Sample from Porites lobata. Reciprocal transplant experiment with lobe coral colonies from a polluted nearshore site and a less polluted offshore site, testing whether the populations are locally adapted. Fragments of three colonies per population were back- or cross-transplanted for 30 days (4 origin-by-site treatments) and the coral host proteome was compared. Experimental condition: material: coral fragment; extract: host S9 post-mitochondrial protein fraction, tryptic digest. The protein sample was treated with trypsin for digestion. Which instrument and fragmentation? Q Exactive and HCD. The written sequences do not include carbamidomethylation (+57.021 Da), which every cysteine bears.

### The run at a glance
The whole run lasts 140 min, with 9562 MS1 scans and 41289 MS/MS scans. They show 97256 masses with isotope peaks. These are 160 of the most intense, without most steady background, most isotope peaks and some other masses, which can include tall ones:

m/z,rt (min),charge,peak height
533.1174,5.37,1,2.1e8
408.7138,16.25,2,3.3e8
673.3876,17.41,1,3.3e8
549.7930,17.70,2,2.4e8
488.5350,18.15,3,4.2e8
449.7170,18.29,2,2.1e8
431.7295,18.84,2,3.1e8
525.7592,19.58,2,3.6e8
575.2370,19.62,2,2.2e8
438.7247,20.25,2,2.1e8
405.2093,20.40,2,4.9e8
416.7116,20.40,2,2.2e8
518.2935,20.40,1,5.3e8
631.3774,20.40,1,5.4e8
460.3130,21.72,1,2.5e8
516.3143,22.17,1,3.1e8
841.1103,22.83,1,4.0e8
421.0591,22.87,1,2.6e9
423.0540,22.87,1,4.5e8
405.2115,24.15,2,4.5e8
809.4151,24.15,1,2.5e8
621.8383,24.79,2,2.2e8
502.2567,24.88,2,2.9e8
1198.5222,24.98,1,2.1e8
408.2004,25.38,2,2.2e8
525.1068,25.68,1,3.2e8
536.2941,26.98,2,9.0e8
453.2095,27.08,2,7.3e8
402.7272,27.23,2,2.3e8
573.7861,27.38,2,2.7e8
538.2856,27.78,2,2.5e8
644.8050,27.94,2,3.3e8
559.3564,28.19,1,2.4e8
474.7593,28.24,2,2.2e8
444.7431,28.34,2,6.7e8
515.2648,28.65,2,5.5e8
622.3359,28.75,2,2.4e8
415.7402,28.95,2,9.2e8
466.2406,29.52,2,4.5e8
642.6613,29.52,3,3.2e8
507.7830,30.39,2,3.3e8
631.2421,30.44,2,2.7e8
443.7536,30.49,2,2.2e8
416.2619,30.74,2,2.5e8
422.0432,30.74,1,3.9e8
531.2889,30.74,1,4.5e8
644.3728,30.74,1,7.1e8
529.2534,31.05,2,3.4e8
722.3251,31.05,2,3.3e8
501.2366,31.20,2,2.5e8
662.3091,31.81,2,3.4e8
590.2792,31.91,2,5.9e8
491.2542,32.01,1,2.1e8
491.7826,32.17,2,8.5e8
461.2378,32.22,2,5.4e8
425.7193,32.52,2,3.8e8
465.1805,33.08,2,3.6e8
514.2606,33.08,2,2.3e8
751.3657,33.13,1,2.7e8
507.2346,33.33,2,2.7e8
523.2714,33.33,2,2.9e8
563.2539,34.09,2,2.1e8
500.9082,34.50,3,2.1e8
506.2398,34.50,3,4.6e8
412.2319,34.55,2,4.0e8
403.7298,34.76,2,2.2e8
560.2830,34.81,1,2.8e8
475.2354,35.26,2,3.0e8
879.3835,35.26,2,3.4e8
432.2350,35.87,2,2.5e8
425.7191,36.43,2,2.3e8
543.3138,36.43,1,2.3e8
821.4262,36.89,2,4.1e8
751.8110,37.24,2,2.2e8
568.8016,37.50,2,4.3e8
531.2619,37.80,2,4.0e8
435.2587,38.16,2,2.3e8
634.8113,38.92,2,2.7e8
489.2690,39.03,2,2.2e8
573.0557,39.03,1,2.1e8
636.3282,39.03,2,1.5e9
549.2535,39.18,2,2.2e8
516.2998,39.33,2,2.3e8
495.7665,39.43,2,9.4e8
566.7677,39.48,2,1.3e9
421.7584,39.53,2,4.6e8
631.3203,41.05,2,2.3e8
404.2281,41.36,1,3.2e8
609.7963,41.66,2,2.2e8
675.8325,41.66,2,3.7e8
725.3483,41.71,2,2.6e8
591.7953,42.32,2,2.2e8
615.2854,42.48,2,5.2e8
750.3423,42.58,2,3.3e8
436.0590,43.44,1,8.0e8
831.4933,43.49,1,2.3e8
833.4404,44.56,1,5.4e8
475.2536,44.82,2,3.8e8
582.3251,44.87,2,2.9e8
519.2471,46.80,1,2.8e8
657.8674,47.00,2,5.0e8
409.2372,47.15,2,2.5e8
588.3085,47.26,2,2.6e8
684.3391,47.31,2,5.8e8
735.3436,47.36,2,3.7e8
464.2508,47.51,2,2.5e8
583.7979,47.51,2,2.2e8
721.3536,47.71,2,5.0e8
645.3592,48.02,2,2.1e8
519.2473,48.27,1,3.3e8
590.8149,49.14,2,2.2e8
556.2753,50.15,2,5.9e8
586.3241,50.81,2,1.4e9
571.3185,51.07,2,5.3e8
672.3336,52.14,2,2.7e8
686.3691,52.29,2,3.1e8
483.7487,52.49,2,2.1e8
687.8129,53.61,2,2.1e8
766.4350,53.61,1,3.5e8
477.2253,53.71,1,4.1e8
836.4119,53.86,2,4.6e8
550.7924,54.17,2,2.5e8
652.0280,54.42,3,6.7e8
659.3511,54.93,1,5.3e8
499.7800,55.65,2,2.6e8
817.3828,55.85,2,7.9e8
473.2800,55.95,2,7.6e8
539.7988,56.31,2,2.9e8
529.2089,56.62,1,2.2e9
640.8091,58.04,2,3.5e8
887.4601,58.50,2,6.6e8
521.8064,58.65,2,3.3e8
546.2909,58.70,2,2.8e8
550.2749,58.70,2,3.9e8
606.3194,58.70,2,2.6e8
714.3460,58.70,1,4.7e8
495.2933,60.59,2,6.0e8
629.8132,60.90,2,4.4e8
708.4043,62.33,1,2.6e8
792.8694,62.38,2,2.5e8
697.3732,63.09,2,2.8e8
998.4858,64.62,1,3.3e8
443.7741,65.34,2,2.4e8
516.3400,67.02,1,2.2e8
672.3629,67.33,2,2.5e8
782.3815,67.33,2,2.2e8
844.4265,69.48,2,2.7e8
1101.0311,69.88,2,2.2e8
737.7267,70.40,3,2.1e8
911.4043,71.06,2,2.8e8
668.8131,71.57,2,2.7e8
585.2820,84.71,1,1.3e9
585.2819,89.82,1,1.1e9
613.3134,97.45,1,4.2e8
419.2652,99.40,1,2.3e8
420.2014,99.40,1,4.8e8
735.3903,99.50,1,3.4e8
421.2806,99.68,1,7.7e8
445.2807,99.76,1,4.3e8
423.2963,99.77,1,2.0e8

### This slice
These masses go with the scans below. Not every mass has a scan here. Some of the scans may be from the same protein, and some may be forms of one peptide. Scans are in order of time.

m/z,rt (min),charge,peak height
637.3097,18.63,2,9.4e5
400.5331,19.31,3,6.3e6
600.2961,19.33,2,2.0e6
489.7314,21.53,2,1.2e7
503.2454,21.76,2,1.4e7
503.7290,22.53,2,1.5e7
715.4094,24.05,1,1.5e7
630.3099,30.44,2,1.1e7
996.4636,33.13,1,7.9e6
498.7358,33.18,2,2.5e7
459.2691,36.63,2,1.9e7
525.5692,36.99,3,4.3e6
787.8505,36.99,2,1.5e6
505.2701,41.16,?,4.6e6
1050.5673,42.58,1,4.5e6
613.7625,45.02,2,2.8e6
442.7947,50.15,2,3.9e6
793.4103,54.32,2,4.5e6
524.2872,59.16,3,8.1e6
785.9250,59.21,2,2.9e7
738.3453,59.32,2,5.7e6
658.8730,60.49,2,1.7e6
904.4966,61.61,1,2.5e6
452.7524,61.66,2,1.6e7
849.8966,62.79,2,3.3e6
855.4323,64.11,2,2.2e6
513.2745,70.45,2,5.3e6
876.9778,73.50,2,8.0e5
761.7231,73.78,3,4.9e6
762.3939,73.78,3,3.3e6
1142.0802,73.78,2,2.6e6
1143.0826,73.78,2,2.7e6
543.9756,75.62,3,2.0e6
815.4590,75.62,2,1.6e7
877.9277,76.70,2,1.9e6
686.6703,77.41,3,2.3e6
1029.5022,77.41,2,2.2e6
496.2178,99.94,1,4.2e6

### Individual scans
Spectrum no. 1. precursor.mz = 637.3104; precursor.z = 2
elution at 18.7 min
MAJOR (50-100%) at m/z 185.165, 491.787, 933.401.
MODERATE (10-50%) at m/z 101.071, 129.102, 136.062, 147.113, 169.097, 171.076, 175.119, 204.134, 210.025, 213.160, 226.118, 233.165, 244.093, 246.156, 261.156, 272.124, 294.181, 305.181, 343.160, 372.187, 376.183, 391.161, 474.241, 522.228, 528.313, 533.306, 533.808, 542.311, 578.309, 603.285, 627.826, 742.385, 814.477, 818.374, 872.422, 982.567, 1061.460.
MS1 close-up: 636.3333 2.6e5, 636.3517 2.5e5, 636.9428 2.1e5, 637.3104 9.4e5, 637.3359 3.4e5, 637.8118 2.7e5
Explained peaks:
immonium Q	101.07
y1	175.12
a2	185.17
b2	213.16
y2	246.16
y4	474.24
y9-H2O++	522.23
y5	603.29
y7	818.37
y8	933.40
y9	1061.46
Peptide candidates: {"VLQDSQENNAR": 0.99}
Source protein: NF-kappa-B essential modulator NEMO CC2-LZ domain-containing protein (PLOB_00024503, A0ABN8RUN3)

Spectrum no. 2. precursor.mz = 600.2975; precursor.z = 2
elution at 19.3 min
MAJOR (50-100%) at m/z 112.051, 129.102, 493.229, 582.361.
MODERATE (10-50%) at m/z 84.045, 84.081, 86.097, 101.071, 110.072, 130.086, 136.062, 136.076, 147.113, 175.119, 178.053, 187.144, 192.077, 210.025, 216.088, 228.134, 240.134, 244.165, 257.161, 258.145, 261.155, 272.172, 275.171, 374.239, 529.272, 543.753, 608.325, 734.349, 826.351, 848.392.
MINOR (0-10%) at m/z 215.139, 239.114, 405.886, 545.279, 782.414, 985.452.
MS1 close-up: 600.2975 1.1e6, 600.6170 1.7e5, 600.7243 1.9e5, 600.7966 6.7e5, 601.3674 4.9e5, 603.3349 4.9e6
Explained peaks:
immonium Q-NH3	84.05
immonium K-NH3	84.08
immonium L/I	86.10
immonium Q	101.07
immonium H	110.07
y1-H2O	129.10
y1-NH3	130.09
y1	147.11
a2	187.14
b2	215.14
VQ internal	228.13
TH internal	239.11
y2-H2O	257.16
y2-NH3	258.15
y2	275.17
y3	374.24
y8++	493.23
y9++	543.75
y6	734.35
b7	826.35
y7	848.39
y8	985.45
Peptide candidates: {"LTHNDNMVQK": 0.99}
Source protein: 60S ribosomal protein L10a (PLOB_00046124, A0ABN8PNF8)

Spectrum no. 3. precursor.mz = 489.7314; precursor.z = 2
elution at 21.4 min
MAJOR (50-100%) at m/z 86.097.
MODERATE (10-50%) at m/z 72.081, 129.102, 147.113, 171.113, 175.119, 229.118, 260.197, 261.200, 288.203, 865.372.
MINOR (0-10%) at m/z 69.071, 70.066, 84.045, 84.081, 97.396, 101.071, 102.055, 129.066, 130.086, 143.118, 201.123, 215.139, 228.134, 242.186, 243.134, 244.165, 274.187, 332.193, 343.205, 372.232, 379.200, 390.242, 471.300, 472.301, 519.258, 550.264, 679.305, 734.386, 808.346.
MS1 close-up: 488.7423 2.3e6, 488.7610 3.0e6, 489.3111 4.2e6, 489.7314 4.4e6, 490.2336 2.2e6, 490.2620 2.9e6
Explained peaks:
immonium E-H2O	84.05
immonium K-NH3	84.08
immonium L/I	86.10
immonium E	102.06
y1-H2O	129.10
y1-NH3	130.09
a2	143.12
y1	147.11
b2	171.11
y3	379.20
y5	550.26
y6	679.31
y7	808.35
y8	865.37
Peptide candidates: {"IGEEGNTMK": 0.98}
Source protein: Nucleoside phosphorylase domain-containing protein (PLOB_00043997, A0ABN8PIE5)

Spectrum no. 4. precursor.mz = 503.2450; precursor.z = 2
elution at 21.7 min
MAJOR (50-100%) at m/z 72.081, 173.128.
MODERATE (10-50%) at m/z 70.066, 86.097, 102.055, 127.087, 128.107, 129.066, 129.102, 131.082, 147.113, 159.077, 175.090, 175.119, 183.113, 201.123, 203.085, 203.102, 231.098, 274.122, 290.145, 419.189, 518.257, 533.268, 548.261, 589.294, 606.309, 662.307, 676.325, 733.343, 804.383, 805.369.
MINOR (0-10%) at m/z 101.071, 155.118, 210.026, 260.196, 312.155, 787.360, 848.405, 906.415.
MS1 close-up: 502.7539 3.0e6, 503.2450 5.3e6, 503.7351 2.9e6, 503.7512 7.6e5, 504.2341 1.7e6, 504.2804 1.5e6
Explained peaks:
immonium V	72.08
immonium E	102.06
SA-CO internal	131.08
SA internal	159.08
a2	173.13
y1	175.12
b2-H2O	183.11
b2	201.12
TE-CO internal	203.10
TE internal	231.10
y2	290.15
b3-H2O	312.16
y3	419.19
y4	518.26
y5	589.29
y6	676.33
y7-H2O	787.36
y7	805.37
y8	906.42
Peptide candidates: {"VTESAVEDR": 0.99}
Source protein: Nucleoside phosphorylase domain-containing protein (PLOB_00043997, A0ABN8PIE5)

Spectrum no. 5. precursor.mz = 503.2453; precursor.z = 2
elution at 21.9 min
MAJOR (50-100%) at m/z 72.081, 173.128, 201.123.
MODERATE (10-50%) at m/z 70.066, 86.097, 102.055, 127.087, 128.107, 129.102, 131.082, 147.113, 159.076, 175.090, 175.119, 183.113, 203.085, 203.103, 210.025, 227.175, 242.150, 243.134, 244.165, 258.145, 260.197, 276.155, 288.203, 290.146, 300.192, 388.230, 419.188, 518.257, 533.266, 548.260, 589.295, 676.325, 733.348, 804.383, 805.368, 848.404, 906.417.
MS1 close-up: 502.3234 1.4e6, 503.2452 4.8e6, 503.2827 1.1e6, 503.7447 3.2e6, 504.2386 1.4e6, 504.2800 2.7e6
Same precursor as scan 4 and at about the same time. Shared peaks include scan 4's y1, y2, y3, y4, y5, y6, y7 and y8.
Explained peaks:
immonium V	72.08
immonium E	102.06
SA-CO internal	131.08
SA internal	159.08
a2	173.13
y1	175.12
b2-H2O	183.11
b2	201.12
SAV internal	258.15
y2	290.15
y3	419.19
y4	518.26
y5	589.30
y6	676.33
y7	805.37
y8	906.42
Peptide candidates: {"VTESAVEDR": 0.99}
Source protein: Nucleoside phosphorylase domain-containing protein (PLOB_00043997, A0ABN8PIE5)

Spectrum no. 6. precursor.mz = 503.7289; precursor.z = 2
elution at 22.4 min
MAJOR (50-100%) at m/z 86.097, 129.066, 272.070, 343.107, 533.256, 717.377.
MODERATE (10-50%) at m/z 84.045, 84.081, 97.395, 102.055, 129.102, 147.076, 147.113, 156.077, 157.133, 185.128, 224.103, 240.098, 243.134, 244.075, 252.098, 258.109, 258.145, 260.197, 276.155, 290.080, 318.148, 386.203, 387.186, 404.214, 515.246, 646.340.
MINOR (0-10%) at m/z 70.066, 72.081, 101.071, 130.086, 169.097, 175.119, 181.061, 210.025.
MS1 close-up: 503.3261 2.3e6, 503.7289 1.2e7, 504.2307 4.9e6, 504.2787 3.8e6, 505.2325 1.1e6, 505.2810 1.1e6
Explained peaks:
immonium E-H2O	84.05
immonium K-NH3	84.08
immonium L/I	86.10
immonium Q	101.07
a1	102.06
y1-H2O	129.10
y1-NH3	130.09
y1	147.11
AL-CO internal	157.13
AL internal	185.13
EQ-H2O internal	240.10
LE internal	243.13
EQ internal	258.11
y2-H2O	258.15
b2-H2O	272.07
y2	276.16
b2	290.08
b3-H2O	343.11
y3-H2O	386.20
y3-NH3	387.19
y3	404.21
y4-H2O	515.25
y4	533.26
y5	646.34
y6	717.38
Peptide candidates: {"ECALEQEK": 0.99}
Source protein: acid phosphatase (PLOB_00014427, A0ABN8R7T8)

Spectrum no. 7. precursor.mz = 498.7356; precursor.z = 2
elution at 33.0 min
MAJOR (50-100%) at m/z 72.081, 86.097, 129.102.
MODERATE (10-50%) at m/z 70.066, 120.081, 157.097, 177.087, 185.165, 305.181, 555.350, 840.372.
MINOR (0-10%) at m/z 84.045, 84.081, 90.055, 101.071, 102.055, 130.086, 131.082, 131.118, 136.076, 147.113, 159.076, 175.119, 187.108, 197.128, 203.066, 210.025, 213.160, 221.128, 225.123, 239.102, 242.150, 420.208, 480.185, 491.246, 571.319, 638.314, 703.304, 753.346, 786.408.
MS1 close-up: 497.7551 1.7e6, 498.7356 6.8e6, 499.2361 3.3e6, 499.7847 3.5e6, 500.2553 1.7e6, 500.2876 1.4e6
Explained peaks:
immonium V	72.08
immonium K-NH3	84.08
immonium F	120.08
a2	129.10
y1-NH3	130.09
GT-CO internal	131.08
y1	147.11
b2	157.10
GT internal	159.08
VS internal	187.11
SD internal	203.07
y3	305.18
y4	420.21
y5	491.25
y6	638.31
y7	753.35
y8	840.37
Peptide candidates: {"GVSDFADGTK": 0.99}
Source protein: a variant or close relative of Nucleoside phosphorylase domain-containing protein (PLOB_00043997, A0ABN8PIE5)

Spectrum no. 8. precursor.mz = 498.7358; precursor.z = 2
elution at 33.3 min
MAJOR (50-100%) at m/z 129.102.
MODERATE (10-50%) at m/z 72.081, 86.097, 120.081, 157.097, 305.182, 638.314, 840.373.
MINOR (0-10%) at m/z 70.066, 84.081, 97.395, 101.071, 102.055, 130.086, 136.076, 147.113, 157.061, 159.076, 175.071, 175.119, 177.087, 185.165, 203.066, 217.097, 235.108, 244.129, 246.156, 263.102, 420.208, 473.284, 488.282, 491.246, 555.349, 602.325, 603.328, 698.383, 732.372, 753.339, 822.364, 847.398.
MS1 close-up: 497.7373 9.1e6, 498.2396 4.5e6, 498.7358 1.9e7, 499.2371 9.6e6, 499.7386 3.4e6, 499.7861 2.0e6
Same precursor as scan 7 and at about the same time. Shared peaks include scan 7's b2, y1, y3, y4, y5, y6, y7 and y8.
Explained peaks:
immonium V	72.08
immonium K-NH3	84.08
immonium F	120.08
a2	129.10
y1-NH3	130.09
y1	147.11
b2	157.10
GT internal	159.08
SD-CO internal	175.07
SD internal	203.07
DF-CO internal	235.11
b3	244.13
DF internal	263.10
y3	305.18
y4	420.21
y5	491.25
y6	638.31
y7	753.34
y8-H2O	822.36
y8	840.37
Peptide candidates: {"GVSDFADGTK": 0.99}
Source protein: a variant or close relative of Nucleoside phosphorylase domain-containing protein (PLOB_00043997, A0ABN8PIE5)

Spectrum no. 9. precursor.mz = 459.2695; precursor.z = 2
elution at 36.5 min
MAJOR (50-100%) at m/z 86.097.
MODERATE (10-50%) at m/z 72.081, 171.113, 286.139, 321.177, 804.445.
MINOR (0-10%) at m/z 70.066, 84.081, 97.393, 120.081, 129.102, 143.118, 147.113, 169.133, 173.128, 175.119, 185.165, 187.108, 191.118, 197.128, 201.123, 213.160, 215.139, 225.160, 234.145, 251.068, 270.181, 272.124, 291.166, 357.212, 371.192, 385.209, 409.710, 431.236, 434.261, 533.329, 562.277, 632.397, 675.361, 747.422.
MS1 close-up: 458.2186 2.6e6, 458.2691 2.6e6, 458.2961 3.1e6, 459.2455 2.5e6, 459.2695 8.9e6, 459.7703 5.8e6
Explained peaks:
immonium V	72.08
immonium K-NH3	84.08
immonium L/I	86.10
y1-H2O	129.10
a2	143.12
y1	147.11
b2	171.11
IS-CO internal	173.13
VI-CO internal	185.17
IS internal	201.12
VI internal	213.16
y2	234.15
GDV internal	272.12
b3	286.14
y3	321.18
a4	357.21
GDVV internal	371.19
b4	385.21
y4	434.26
y5	533.33
y6	632.40
y7	747.42
y8	804.45
Peptide candidates: {"LGDVVISSK": 0.98}
Source protein: Nucleoside phosphorylase domain-containing protein (PLOB_00043997, A0ABN8PIE5)

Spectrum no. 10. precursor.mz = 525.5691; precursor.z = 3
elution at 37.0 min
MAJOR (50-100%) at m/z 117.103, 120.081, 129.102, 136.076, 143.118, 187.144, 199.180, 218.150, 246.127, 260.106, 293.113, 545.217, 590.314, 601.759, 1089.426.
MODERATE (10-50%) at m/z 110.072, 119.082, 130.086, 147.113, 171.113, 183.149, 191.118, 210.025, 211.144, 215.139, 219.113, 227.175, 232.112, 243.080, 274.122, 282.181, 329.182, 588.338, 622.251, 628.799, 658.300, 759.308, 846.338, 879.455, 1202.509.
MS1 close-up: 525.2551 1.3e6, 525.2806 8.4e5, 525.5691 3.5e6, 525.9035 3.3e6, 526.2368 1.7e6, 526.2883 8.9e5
Explained peaks:
immonium H	110.07
y1-H2O	129.10
y1-NH3	130.09
y1	147.11
y2	218.15
a2	232.11
b2	260.11
y3-H2O	329.18
y10++	545.22
y11++	601.76
y5	622.25
y12++	658.30
y6	759.31
y7	846.34
y10	1089.43
y11	1202.51
Peptide candidates: {"VCILGDASHCDEAK": 0.99}
Source protein: 60S ribosomal protein L10a (PLOB_00046124, A0ABN8PNF8)

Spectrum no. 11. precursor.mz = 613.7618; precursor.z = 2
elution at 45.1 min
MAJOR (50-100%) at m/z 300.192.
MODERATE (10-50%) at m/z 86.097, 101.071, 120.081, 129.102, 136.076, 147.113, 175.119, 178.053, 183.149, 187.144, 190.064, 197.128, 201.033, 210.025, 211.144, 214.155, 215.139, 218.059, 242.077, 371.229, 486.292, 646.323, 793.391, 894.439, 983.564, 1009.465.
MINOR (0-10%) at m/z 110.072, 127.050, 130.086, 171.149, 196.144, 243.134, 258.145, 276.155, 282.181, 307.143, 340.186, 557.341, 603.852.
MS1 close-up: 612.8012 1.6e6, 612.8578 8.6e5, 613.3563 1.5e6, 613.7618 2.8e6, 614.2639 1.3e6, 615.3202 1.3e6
Explained peaks:
immonium L/I	86.10
immonium F	120.08
y1-H2O	129.10
y1-NH3	130.09
y1	147.11
a2	190.06
b2	218.06
y2-H2O	258.15
y2	276.16
PLE internal	340.19
y3-H2O	371.23
y4	486.29
y5	646.32
y6	793.39
y7	894.44
y8	1009.47
Peptide candidates: {"GCDTFCPLEK": 0.99}
Source protein: acid phosphatase (PLOB_00014427, A0ABN8R7T8)

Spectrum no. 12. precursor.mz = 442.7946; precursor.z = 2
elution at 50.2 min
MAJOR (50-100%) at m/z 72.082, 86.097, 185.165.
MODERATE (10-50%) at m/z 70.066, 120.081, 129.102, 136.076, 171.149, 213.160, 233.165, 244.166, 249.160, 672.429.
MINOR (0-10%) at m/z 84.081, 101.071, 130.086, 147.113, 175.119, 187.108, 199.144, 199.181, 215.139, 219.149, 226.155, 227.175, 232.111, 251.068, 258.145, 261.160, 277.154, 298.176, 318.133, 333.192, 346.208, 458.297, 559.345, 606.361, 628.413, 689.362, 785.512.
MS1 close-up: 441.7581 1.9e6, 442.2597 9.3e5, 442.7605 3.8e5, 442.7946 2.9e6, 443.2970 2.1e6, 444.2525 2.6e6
Explained peaks:
immonium P	70.07
immonium V	72.08
immonium K-NH3	84.08
immonium L/I	86.10
y1-H2O	129.10
y1-NH3	130.09
y1	147.11
a2	185.17
LL-CO internal	199.18
b2	213.16
LT internal	215.14
y2-H2O	226.16
LL internal	227.18
y2	244.17
y4	458.30
y5	559.35
y6	672.43
y7	785.51
Peptide candidates: {"VLLTTLPK": 0.99}
Source protein: DZF domain-containing protein (PLOB_00016458, A0ABN8MQ13)

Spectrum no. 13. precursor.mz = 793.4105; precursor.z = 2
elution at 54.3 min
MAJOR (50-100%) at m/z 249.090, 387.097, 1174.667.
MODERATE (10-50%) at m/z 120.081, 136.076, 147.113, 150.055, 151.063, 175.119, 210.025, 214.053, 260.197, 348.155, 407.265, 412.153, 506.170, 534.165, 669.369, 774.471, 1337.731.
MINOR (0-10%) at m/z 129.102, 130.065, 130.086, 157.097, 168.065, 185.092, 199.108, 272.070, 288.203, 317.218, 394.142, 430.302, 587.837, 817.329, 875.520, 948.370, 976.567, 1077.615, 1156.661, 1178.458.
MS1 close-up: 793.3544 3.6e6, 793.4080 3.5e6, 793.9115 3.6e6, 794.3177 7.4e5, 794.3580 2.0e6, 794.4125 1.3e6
Explained peaks:
y1-H2O	129.10
y1-NH3	130.09
immonium Y	136.08
y1	147.11
b2-CH4SO	185.09
PT internal	199.11
b2	249.09
y2	260.20
y3	317.22
b3-CH4SO	348.16
b3-H2O	394.14
b3	412.15
y4	430.30
y12++	587.84
y13++	669.37
y8	774.47
y9	875.52
y10	976.57
y11	1077.62
y12-H2O	1156.66
y12	1174.67
y13	1337.73
Peptide candidates: {"TM(ox)YPTTTGTSVLGLK": 0.99}
Source protein: Proteasome subunit beta type-4 (PLOB_00016407, A0ABN8MPW9)

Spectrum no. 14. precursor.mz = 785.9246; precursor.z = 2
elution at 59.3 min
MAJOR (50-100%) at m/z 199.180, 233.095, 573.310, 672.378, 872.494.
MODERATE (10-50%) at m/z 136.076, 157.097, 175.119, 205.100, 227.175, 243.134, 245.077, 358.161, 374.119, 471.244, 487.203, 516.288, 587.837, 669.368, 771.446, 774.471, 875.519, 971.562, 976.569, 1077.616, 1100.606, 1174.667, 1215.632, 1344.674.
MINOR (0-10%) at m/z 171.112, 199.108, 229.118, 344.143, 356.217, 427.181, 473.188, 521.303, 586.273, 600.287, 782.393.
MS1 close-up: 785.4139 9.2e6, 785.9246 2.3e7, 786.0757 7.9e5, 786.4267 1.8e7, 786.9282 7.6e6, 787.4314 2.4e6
Explained peaks:
immonium Y	136.08
a2	205.10
b2	233.10
y12++	587.84
y13++	669.37
y8	774.47
y9	875.52
y10	976.57
y11	1077.62
y12	1174.67
Peptide candidates: {"TMYPTTTGTSVLGLK via the M+1 peak": 0.90}
Source protein: Proteasome subunit beta type-4 (PLOB_00016407, A0ABN8MPW9)

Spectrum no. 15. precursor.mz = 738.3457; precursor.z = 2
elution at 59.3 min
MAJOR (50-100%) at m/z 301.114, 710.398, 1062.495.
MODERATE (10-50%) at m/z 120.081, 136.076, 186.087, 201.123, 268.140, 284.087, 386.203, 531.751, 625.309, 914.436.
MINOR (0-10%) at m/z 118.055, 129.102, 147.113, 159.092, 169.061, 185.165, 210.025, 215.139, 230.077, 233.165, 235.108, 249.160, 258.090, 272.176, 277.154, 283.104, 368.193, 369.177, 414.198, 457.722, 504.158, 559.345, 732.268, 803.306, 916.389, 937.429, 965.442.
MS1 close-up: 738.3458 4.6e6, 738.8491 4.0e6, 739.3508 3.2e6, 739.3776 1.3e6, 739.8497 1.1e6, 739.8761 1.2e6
Explained peaks:
y1-H2O	129.10
y1	147.11
b2-NH3	169.06
b2	186.09
ND internal	230.08
PC internal	258.09
b3-H2O	283.10
b3-NH3	284.09
b3	301.11
a4	386.20
b4	414.20
PCMD internal	504.16
y9++	531.75
y5	559.35
PCMDVE internal	732.27
y8	965.44
y9	1062.50
Peptide candidates: {"ANDIPCMDVEALK": 0.99}
Source protein: 60S ribosomal protein L10a (PLOB_00046124, A0ABN8PNF8)

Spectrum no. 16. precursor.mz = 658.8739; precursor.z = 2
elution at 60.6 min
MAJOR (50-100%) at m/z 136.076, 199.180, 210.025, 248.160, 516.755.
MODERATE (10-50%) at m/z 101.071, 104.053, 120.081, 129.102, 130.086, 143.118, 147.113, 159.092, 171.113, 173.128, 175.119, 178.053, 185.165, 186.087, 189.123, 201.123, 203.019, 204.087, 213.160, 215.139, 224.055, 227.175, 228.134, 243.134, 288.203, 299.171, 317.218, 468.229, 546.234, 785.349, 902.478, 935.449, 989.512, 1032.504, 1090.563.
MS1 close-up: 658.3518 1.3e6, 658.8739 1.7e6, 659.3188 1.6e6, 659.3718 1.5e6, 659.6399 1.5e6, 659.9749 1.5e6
Explained peaks:
y1-H2O	129.10
y1-NH3	130.09
y1	147.11
a2	199.18
b2	227.18
y3	317.22
y8	902.48
y9	989.51
y10	1090.56
Peptide candidates: {"ILTSEEDVLGLK": 0.90}
Source protein: Dynactin subunit 3 (PLOB_00047906, A0ABN8N2V0)

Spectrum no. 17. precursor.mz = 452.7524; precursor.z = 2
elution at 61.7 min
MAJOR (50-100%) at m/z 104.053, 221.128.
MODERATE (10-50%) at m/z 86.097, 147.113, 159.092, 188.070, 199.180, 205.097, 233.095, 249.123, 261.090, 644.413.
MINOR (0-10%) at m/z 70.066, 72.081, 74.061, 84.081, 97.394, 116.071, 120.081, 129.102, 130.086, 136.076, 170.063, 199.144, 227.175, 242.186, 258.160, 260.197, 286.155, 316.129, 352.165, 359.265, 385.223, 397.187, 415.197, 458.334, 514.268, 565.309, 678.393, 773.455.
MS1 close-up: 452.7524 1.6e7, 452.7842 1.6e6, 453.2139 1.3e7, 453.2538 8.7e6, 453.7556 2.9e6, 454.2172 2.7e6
Explained peaks:
immonium V	72.08
immonium K-NH3	84.08
immonium L/I	86.10
immonium M	104.05
y1-H2O	129.10
y1-NH3	130.09
y1	147.11
immonium W	159.09
VV internal	199.14
a2	233.10
y2-H2O	242.19
WV-CO internal	258.16
y2	260.20
b2	261.09
WV internal	286.16
EW internal	316.13
y3	359.27
WVV internal	385.22
EWV-H2O internal	397.19
EWV internal	415.20
y4	458.33
EWVV internal	514.27
y5	644.41
y6	773.46
Peptide candidates: {"MEWVVIK": 0.99}
Source protein: Nucleoside phosphorylase domain-containing protein (PLOB_00043997, A0ABN8PIE5)

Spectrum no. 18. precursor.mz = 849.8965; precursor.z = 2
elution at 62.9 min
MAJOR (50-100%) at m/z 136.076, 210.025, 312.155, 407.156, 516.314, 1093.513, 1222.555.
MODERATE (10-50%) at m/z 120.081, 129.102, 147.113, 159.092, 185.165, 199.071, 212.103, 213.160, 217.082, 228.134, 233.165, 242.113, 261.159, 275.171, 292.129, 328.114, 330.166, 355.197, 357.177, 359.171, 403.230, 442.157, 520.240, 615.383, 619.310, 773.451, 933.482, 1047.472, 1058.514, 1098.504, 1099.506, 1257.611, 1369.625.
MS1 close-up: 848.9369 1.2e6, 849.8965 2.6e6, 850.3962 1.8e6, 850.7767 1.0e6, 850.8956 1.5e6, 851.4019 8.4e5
Explained peaks:
immonium F	120.08
y1-H2O	129.10
y1	147.11
VL-CO internal	185.17
b2-H2O	199.07
VL internal	213.16
b2	217.08
LF-CO internal	233.17
LF internal	261.16
y3	275.17
b3-H2O	312.16
b3	330.17
y4	403.23
y5	516.31
y6	615.38
y8	773.45
y9	933.48
y10	1093.51
y11	1222.56
y12	1369.63
Peptide candidates: {"DTLFECCSAVLQGAK": 0.99}
Source protein: 60S ribosomal protein L10a (PLOB_00046124, A0ABN8PNF8)

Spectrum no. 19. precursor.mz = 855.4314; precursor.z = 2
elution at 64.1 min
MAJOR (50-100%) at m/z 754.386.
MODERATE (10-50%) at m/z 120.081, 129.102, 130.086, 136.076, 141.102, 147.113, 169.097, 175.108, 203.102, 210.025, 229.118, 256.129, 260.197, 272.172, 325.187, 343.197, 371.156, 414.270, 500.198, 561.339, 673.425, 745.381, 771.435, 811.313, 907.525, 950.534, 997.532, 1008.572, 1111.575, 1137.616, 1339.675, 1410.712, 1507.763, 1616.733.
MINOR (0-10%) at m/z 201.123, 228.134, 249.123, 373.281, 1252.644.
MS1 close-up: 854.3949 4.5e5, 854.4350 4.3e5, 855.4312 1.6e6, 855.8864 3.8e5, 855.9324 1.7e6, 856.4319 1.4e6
Explained peaks:
immonium F	120.08
y1-H2O	129.10
y1-NH3	130.09
PA-CO internal	141.10
y1	147.11
PA internal	169.10
a2	175.11
b2	203.10
FT internal	249.12
PAS internal	256.13
y2	260.20
PASD internal	371.16
y3	373.28
PASDE internal	500.20
y6	673.43
y14-H2O++	745.38
y14++	754.39
y8	907.53
y9	1008.57
y10	1137.62
y11	1252.64
y12	1339.68
y13	1410.71
y14	1507.76
Peptide candidates: {"TTPASDETSFTQALLK": 0.99}
Source protein: DZF domain-containing protein (PLOB_00016458, A0ABN8MQ13)

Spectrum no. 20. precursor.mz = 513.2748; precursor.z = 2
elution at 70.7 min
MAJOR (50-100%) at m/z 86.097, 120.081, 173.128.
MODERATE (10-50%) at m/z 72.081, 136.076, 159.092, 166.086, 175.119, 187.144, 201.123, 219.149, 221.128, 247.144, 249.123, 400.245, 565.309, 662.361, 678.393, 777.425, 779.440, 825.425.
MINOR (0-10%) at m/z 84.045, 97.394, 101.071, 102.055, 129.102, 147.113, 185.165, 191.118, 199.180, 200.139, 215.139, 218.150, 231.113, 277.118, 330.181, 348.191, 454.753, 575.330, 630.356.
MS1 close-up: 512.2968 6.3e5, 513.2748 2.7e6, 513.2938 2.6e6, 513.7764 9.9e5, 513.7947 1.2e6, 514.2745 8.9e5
Explained peaks:
immonium L/I	86.10
immonium Y	136.08
immonium W	159.09
a2	173.13
y1	175.12
b2	201.12
y4	575.33
y5	662.36
y6	825.43
Peptide candidates: {"SIYSWLTR": 0.70}
Source protein: Proteasome subunit beta type-4 (PLOB_00016407, A0ABN8MPW9), if the peptide is right

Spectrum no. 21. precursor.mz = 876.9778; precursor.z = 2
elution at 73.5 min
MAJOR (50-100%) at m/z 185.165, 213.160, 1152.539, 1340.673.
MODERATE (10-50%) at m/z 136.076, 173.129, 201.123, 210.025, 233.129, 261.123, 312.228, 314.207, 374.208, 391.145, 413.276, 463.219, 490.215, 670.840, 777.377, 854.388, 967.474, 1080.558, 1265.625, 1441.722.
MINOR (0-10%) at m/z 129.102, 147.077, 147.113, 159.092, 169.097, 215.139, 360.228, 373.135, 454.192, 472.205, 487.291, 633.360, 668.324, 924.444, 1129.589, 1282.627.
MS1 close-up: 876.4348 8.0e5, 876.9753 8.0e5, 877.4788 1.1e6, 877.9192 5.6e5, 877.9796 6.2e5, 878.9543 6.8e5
Explained peaks:
y1-H2O	129.10
immonium Y	136.08
y1	147.11
VT-CO internal	173.13
a2	185.17
VT internal	201.12
b2	213.16
PY-CO internal	233.13
PY internal	261.12
b3	312.23
LVT internal	314.21
PYL internal	374.21
b4	413.28
LGEY internal	463.22
PYLL internal	487.29
y5	668.32
y11++	670.84
y7	854.39
y8	967.47
y9	1080.56
y11	1340.67
y12	1441.72
Peptide candidates: {"VLVTPYLLGEYTQEK": 0.99}
Source protein: Uncharacterized protein (PLOB_00023657, A0ABN8NMS1)

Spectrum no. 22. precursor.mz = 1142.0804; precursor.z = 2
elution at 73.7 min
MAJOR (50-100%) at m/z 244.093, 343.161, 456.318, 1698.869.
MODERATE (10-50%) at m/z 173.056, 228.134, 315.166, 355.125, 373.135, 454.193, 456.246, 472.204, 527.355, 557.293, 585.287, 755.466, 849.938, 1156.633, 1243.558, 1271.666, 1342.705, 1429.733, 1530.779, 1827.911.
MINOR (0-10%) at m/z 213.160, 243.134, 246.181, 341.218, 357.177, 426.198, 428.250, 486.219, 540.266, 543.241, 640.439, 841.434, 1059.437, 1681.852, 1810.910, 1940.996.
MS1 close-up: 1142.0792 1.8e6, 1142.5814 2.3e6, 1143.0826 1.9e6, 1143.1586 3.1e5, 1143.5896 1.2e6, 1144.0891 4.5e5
Explained peaks:
b2	173.06
VI internal	213.16
GAV internal	228.13
IE internal	243.13
b3	244.09
y2	246.18
a4	315.17
GAVI internal	341.22
b4	343.16
PATS internal	357.18
a5	428.25
b5	456.25
y4	456.32
y5	527.36
PATSAD internal	543.24
a6	557.29
b6	585.29
y6	640.44
y7	755.47
y16++	849.94
y10	1156.63
y11	1271.67
y12	1342.71
y13	1429.73
y14	1530.78
y16-NH3	1681.85
y16	1698.87
y17	1827.91
y18	1941.00
Peptide candidates: {"DGAVIEPATSADTNWDIAPLVK": 0.99}
Source protein: Proteasome subunit beta type-4 (PLOB_00016407, A0ABN8MPW9)

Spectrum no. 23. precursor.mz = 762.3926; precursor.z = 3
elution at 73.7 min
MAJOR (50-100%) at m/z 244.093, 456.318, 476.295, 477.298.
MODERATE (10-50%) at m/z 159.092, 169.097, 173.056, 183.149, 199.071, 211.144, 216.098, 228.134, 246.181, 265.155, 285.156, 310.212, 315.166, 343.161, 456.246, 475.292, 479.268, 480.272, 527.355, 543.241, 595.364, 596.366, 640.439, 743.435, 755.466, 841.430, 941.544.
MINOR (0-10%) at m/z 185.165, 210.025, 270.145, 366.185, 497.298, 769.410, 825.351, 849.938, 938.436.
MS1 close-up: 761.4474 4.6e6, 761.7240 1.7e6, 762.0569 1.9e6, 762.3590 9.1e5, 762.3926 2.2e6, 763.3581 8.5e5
Explained peaks:
immonium W	159.09
PA internal	169.10
b2	173.06
PL-CO internal	183.15
PL internal	211.14
a3	216.10
GAV internal	228.13
b3	244.09
y2	246.18
PAT internal	270.15
PLV internal	310.21
a4	315.17
b4	343.16
b5	456.25
y4	456.32
y5	527.36
PATSAD internal	543.24
y6	640.44
y7	755.47
y16-NH3++	841.43
y16++	849.94
y8	941.54
Peptide candidates: {"DGAVIEPATSADTNWDIAPLVK via the M+2 peak": 0.99}
Source protein: Proteasome subunit beta type-4 (PLOB_00016407, A0ABN8MPW9)

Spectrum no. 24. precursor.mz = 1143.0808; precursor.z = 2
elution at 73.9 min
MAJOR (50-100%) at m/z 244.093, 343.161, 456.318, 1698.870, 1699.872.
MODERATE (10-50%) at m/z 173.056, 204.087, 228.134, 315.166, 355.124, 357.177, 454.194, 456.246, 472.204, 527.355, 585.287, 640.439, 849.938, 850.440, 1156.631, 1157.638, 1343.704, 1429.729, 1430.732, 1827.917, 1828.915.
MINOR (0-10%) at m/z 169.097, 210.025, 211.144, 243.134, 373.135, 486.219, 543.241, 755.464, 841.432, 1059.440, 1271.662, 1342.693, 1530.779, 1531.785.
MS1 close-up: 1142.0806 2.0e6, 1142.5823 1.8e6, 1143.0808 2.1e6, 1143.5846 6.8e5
Explained peaks:
PA internal	169.10
b2	173.06
PL internal	211.14
GAV internal	228.13
IE internal	243.13
b3	244.09
a4	315.17
b4	343.16
PATS internal	357.18
b5	456.25
y4	456.32
y5	527.36
PATSAD internal	543.24
b6	585.29
y6	640.44
y7	755.46
y16-NH3++	841.43
y16++	849.94
y16++ M+1	850.44
y10	1156.63
y10 M+1	1157.64
y11	1271.66
y12	1342.69
y12 M+1	1343.70
y13	1429.73
y13 M+1	1430.73
y14	1530.78
y14 M+1	1531.79
y16	1698.87
y16 M+1	1699.87
y17	1827.92
y17 M+1	1828.92
Peptide candidates: {"DGAVIEPATSADTNWDIAPLVK via the M+2 peak": 0.99}
Source protein: Proteasome subunit beta type-4 (PLOB_00016407, A0ABN8MPW9)

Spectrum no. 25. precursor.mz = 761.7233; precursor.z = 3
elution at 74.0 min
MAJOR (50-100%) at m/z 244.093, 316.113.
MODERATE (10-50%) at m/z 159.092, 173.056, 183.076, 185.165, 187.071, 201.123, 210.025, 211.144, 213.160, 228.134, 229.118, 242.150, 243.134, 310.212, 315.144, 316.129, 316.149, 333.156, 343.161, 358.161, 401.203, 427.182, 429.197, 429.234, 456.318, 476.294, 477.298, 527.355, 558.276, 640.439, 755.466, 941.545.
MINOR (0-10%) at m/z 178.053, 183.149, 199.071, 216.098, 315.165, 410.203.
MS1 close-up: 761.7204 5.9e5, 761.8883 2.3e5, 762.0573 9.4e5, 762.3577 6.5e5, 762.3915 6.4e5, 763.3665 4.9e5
Same neutral mass as scan 22, in a different charge state and at about the same time. Shared peaks include that scan's b2, b3, b4, y4, y5, y6 and y7.
Explained peaks:
immonium W	159.09
b2	173.06
a3	216.10
GAV internal	228.13
b3	244.09
PLV internal	310.21
a4	315.17
b4	343.16
y4	456.32
y5	527.36
y6	640.44
y7	755.47
y8	941.55
Peptide candidates: {"DGAVIEPATSADTNWDIAPLVK": 0.90}
Source protein: Proteasome subunit beta type-4 (PLOB_00016407, A0ABN8MPW9)

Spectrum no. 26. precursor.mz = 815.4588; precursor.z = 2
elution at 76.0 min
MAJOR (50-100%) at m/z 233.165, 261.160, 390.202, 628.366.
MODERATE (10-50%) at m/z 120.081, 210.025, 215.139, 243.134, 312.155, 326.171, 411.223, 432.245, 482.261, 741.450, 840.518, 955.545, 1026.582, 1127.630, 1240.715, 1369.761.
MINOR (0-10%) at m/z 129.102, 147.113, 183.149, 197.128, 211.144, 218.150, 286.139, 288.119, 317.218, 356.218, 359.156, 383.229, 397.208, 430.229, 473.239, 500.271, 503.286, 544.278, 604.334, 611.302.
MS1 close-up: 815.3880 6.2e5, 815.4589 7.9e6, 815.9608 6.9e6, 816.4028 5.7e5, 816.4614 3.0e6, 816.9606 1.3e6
Explained peaks:
immonium F	120.08
y1-H2O	129.10
y1	147.11
IP-CO internal	183.15
PV internal	197.13
IP internal	211.14
LT internal	215.14
y2	218.15
a2	233.17
IE internal	243.13
b2	261.16
ADV internal	286.14
TAD internal	288.12
PVD internal	312.16
y3	317.22
IEL internal	356.22
b3	390.20
PVDV internal	411.22
y4	432.25
PVDVA internal	482.26
b4	503.29
b5	604.33
y6	628.37
y7	741.45
y8	840.52
y9	955.55
y10	1026.58
y11	1127.63
y12	1240.72
y13	1369.76
Peptide candidates: {"FIELTADVIPVDVAK": 0.99}
Source protein: acid phosphatase (PLOB_00014427, A0ABN8R7T8)

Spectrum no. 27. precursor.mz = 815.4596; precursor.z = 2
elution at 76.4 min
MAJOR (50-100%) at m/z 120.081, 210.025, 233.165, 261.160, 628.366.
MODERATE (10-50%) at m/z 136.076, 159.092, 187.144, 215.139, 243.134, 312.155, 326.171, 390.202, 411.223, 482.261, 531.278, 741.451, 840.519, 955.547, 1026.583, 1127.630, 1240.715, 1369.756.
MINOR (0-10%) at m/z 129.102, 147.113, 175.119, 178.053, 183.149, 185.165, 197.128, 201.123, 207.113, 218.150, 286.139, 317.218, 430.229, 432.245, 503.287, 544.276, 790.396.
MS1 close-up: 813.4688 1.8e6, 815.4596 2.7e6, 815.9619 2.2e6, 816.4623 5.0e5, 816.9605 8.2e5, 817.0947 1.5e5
The same precursor as scan 26 and at about the same time. Shared peaks include scan 26's y6, y7, y8, y9, y10, y11, y12 and y13.
Explained peaks:
immonium F	120.08
y1-H2O	129.10
y1	147.11
LT-CO internal	187.14
PV internal	197.13
y2-NH3	201.12
LT internal	215.14
y2	218.15
a2	233.17
IE internal	243.13
b2	261.16
ADV internal	286.14
PVD internal	312.16
y3	317.22
b3	390.20
PVDV internal	411.22
y4	432.25
PVDVA internal	482.26
b4	503.29
y6	628.37
y7	741.45
b7	790.40
y8	840.52
y9	955.55
y10	1026.58
y11	1127.63
y12	1240.72
y13	1369.76
Peptide candidates: {"FIELTADVIPVDVAK": 0.99}
Source protein: acid phosphatase (PLOB_00014427, A0ABN8R7T8)

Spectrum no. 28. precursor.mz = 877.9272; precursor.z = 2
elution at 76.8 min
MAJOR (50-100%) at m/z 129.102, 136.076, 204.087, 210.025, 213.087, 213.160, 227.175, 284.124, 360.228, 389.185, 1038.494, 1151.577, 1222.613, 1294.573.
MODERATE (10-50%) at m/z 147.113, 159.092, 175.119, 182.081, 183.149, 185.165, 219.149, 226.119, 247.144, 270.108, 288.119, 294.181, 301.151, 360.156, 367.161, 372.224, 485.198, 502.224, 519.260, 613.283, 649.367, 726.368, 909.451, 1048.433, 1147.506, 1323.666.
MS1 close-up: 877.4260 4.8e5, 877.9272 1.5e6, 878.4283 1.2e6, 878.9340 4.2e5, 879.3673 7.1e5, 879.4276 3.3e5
Explained peaks:
y1-H2O	129.10
y1	147.11
DAT-H2O internal	270.11
PDA internal	284.12
DAT internal	288.12
y2	294.18
b3	360.16
y6	649.37
y8	909.45
y9	1038.49
y10	1151.58
y11	1222.61
y12	1323.67
Peptide candidates: {"FPDATAIEMEGQGLFK via the M+1 peak": 0.99}
Source protein: Nucleoside phosphorylase domain-containing protein (PLOB_00043997, A0ABN8PIE5)

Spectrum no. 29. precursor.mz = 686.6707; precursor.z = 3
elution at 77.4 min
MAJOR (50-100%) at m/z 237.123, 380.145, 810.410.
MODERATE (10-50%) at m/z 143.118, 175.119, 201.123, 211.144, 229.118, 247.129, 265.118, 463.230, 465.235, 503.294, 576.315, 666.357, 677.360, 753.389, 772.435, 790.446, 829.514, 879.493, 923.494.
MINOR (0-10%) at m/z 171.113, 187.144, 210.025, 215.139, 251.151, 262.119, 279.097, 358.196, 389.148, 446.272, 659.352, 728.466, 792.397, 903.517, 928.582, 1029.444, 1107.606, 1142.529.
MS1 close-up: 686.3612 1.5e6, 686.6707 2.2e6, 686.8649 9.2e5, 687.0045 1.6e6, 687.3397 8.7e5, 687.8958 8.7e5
Explained peaks:
y1	175.12
b2	262.12
MAAD internal	389.15
y4	446.27
y5	503.29
y6	666.36
y7	753.39
y8-H2O	792.40
y8	810.41
y9	923.49
Peptide candidates: {"FNDGVIMAADTLGSYGSLAR": 0.90}
Source protein: Proteasome subunit beta type-4 (PLOB_00016407, A0ABN8MPW9)

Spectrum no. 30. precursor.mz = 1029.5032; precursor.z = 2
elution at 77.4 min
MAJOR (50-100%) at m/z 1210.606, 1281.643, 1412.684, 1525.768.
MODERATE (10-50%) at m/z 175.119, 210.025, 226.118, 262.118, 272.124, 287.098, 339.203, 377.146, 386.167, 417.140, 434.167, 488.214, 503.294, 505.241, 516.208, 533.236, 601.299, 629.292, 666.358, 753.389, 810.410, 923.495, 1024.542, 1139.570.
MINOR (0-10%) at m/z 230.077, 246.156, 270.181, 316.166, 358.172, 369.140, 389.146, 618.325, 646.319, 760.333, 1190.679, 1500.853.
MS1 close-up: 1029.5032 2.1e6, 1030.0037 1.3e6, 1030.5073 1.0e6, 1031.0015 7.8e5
Same neutral mass as scan 29, at another charge and at about the same time. Recurring here: that scan's b2, y1, y5, y6, y7, y8 and y9.
Explained peaks:
y1	175.12
ND internal	230.08
y2	246.16
b2	262.12
GVI internal	270.18
DGV internal	272.12
NDG internal	287.10
IMA internal	316.17
b3	377.15
NDGV internal	386.17
MAAD internal	389.15
b4-NH3	417.14
b4	434.17
y5	503.29
a5	505.24
b5-NH3	516.21
b5	533.24
a6	618.33
b6-NH3	629.29
b6	646.32
y6	666.36
y7	753.39
b7-NH3	760.33
y8	810.41
y9	923.50
y10	1024.54
y11	1139.57
y12	1210.61
y13	1281.64
y14	1412.68
y15	1525.77
Peptide candidates: {"FNDGVIMAADTLGSYGSLAR": 0.98}
Source protein: Proteasome subunit beta type-4 (PLOB_00016407, A0ABN8MPW9)

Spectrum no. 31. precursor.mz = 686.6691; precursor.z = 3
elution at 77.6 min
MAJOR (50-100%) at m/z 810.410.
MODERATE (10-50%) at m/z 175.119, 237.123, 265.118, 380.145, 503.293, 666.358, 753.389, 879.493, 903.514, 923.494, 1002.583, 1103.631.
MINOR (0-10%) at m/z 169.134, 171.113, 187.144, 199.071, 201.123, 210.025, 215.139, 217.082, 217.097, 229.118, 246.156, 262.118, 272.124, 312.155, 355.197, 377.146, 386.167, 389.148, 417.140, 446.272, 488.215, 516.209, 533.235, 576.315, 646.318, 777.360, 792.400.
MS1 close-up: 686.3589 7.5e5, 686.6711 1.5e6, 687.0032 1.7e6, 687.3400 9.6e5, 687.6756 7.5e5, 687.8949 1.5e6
Same precursor as scan 29 and at about the same time. Recurring here: scan 29's b2, y1, y4, y5, y6, y7, y8 and y9.
Explained peaks:
LG internal	171.11
y1	175.12
TL-CO internal	187.14
DT-H2O internal	199.07
SL internal	201.12
TL internal	215.14
DT internal	217.08
y2	246.16
b2	262.12
DGV internal	272.12
b3	377.15
NDGV internal	386.17
MAAD internal	389.15
b4-NH3	417.14
y4	446.27
y5	503.29
b5-NH3	516.21
b5	533.24
b6	646.32
y6	666.36
y7	753.39
b7	777.36
y8-H2O	792.40
y8	810.41
y9	923.49
Peptide candidates: {"FNDGVIMAADTLGSYGSLAR": 0.99}
Source protein: Proteasome subunit beta type-4 (PLOB_00016407, A0ABN8MPW9)

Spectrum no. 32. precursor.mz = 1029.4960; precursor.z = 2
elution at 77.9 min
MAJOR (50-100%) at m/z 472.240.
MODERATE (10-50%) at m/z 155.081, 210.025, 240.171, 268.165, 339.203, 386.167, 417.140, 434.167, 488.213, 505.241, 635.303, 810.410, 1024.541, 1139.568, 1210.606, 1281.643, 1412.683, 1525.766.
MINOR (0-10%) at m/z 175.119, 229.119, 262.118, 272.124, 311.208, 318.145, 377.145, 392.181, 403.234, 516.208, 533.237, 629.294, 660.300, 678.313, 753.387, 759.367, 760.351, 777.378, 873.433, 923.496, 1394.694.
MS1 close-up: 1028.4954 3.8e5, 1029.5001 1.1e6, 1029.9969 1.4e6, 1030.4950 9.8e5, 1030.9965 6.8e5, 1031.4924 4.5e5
Same neutral mass as scan 31, at another charge and at about the same time. Shared peaks include scan 31's b2, b3, b5, y1, y7, y8 and y9.
Explained peaks:
y1	175.12
b2	262.12
DGV internal	272.12
b3	377.15
NDGV internal	386.17
b4-NH3	417.14
b4	434.17
a5	505.24
b5-NH3	516.21
b5	533.24
b6-NH3	629.29
y7	753.39
y8	810.41
y9	923.50
y10	1024.54
y11	1139.57
y12	1210.61
y13	1281.64
y14	1412.68
y15	1525.77
Peptide candidates: {"FNDGVIMAADTLGSYGSLAR": 0.90}
Source protein: Proteasome subunit beta type-4 (PLOB_00016407, A0ABN8MPW9)

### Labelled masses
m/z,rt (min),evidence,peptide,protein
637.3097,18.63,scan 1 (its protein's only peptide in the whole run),VLQDSQENNAR,NF-kappa-B essential modulator NEMO CC2-LZ domain-containing protein (A0ABN8RUN3) (rests on one peptide)
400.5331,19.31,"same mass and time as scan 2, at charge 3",LTHNDNMVQK,60S ribosomal protein L10a (A0ABN8PNF8)
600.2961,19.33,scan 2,LTHNDNMVQK,60S ribosomal protein L10a (A0ABN8PNF8)
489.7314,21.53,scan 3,IGEEGNTMK,Nucleoside phosphorylase domain-containing protein (A0ABN8PIE5)
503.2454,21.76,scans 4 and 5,VTESAVEDR,Nucleoside phosphorylase domain-containing protein (A0ABN8PIE5)
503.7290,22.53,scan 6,ECALEQEK,acid phosphatase (A0ABN8R7T8)
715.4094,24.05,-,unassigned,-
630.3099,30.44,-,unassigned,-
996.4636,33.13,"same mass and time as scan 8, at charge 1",GVSDFADGTK,a variant or close relative of Nucleoside phosphorylase domain-containing protein (A0ABN8PIE5)
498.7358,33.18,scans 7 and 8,GVSDFADGTK,a variant or close relative of Nucleoside phosphorylase domain-containing protein (A0ABN8PIE5)
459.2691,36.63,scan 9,LGDVVISSK,Nucleoside phosphorylase domain-containing protein (A0ABN8PIE5)
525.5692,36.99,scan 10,VCILGDASHCDEAK,60S ribosomal protein L10a (A0ABN8PNF8)
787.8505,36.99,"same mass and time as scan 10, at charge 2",VCILGDASHCDEAK,60S ribosomal protein L10a (A0ABN8PNF8)
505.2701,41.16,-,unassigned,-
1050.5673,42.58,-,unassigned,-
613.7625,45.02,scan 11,GCDTFCPLEK,acid phosphatase (A0ABN8R7T8)
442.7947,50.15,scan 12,VLLTTLPK,DZF domain-containing protein (A0ABN8MQ13)
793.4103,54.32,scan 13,TM(ox)YPTTTGTSVLGLK,Proteasome subunit beta type-4 (A0ABN8MPW9)
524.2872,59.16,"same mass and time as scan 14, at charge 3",TMYPTTTGTSVLGLK via the M+1 peak,Proteasome subunit beta type-4 (A0ABN8MPW9)
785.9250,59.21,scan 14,TMYPTTTGTSVLGLK via the M+1 peak,Proteasome subunit beta type-4 (A0ABN8MPW9)
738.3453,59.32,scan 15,ANDIPCMDVEALK,60S ribosomal protein L10a (A0ABN8PNF8)
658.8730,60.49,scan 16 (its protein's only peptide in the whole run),ILTSEEDVLGLK,Dynactin subunit 3 (A0ABN8N2V0) (rests on one peptide)
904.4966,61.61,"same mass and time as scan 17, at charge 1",MEWVVIK,Nucleoside phosphorylase domain-containing protein (A0ABN8PIE5)
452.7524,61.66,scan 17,MEWVVIK,Nucleoside phosphorylase domain-containing protein (A0ABN8PIE5)
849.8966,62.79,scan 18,DTLFECCSAVLQGAK,60S ribosomal protein L10a (A0ABN8PNF8)
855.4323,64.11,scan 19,TTPASDETSFTQALLK,DZF domain-containing protein (A0ABN8MQ13)
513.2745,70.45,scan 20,SIYSWLTR (uncertain),"Proteasome subunit beta type-4 (A0ABN8MPW9), if the peptide is right"
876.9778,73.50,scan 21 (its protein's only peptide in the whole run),VLVTPYLLGEYTQEK,Uncharacterized protein (A0ABN8NMS1) (rests on one peptide)
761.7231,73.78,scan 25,DGAVIEPATSADTNWDIAPLVK,Proteasome subunit beta type-4 (A0ABN8MPW9)
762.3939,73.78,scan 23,DGAVIEPATSADTNWDIAPLVK via the M+2 peak,Proteasome subunit beta type-4 (A0ABN8MPW9)
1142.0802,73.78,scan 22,DGAVIEPATSADTNWDIAPLVK,Proteasome subunit beta type-4 (A0ABN8MPW9)
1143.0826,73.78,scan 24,DGAVIEPATSADTNWDIAPLVK via the M+2 peak,Proteasome subunit beta type-4 (A0ABN8MPW9)
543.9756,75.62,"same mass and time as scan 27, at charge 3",FIELTADVIPVDVAK,acid phosphatase (A0ABN8R7T8)
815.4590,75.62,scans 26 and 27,FIELTADVIPVDVAK,acid phosphatase (A0ABN8R7T8)
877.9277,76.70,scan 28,FPDATAIEMEGQGLFK via the M+1 peak,Nucleoside phosphorylase domain-containing protein (A0ABN8PIE5)
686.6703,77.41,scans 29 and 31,FNDGVIMAADTLGSYGSLAR,Proteasome subunit beta type-4 (A0ABN8MPW9)
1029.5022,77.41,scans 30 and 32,FNDGVIMAADTLGSYGSLAR,Proteasome subunit beta type-4 (A0ABN8MPW9)
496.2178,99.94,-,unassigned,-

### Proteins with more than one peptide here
- Scans 2, 10, 15 and 18: 4 peptides of 60S ribosomal protein L10a (PLOB_00046124, A0ABN8PNF8). These scans cover residues 330-344, 387-413 and 460-469 of its 539 residues.
- Scans 3, 4, 5, 7, 8, 9, 17 and 28: 6 peptides of Nucleoside phosphorylase domain-containing protein (PLOB_00043997, A0ABN8PIE5) or of its close relatives.
- Scans 6, 11, 26 and 27: 3 peptides of acid phosphatase (PLOB_00014427, A0ABN8R7T8). These scans cover residues 353-385 of its 496 residues.
- Scans 12 and 19: 2 peptides of DZF domain-containing protein (PLOB_00016458, A0ABN8MQ13). These scans cover residues 47-62 and 179-186 of its 403 residues.
- Scans 13, 14, 22, 23, 24, 25, 29, 30, 31 and 32: 3 peptides of Proteasome subunit beta type-4 (PLOB_00016407, A0ABN8MPW9). These scans cover residues 57-91 and 251-272 of its 272 residues. Scan 20 may belong here too.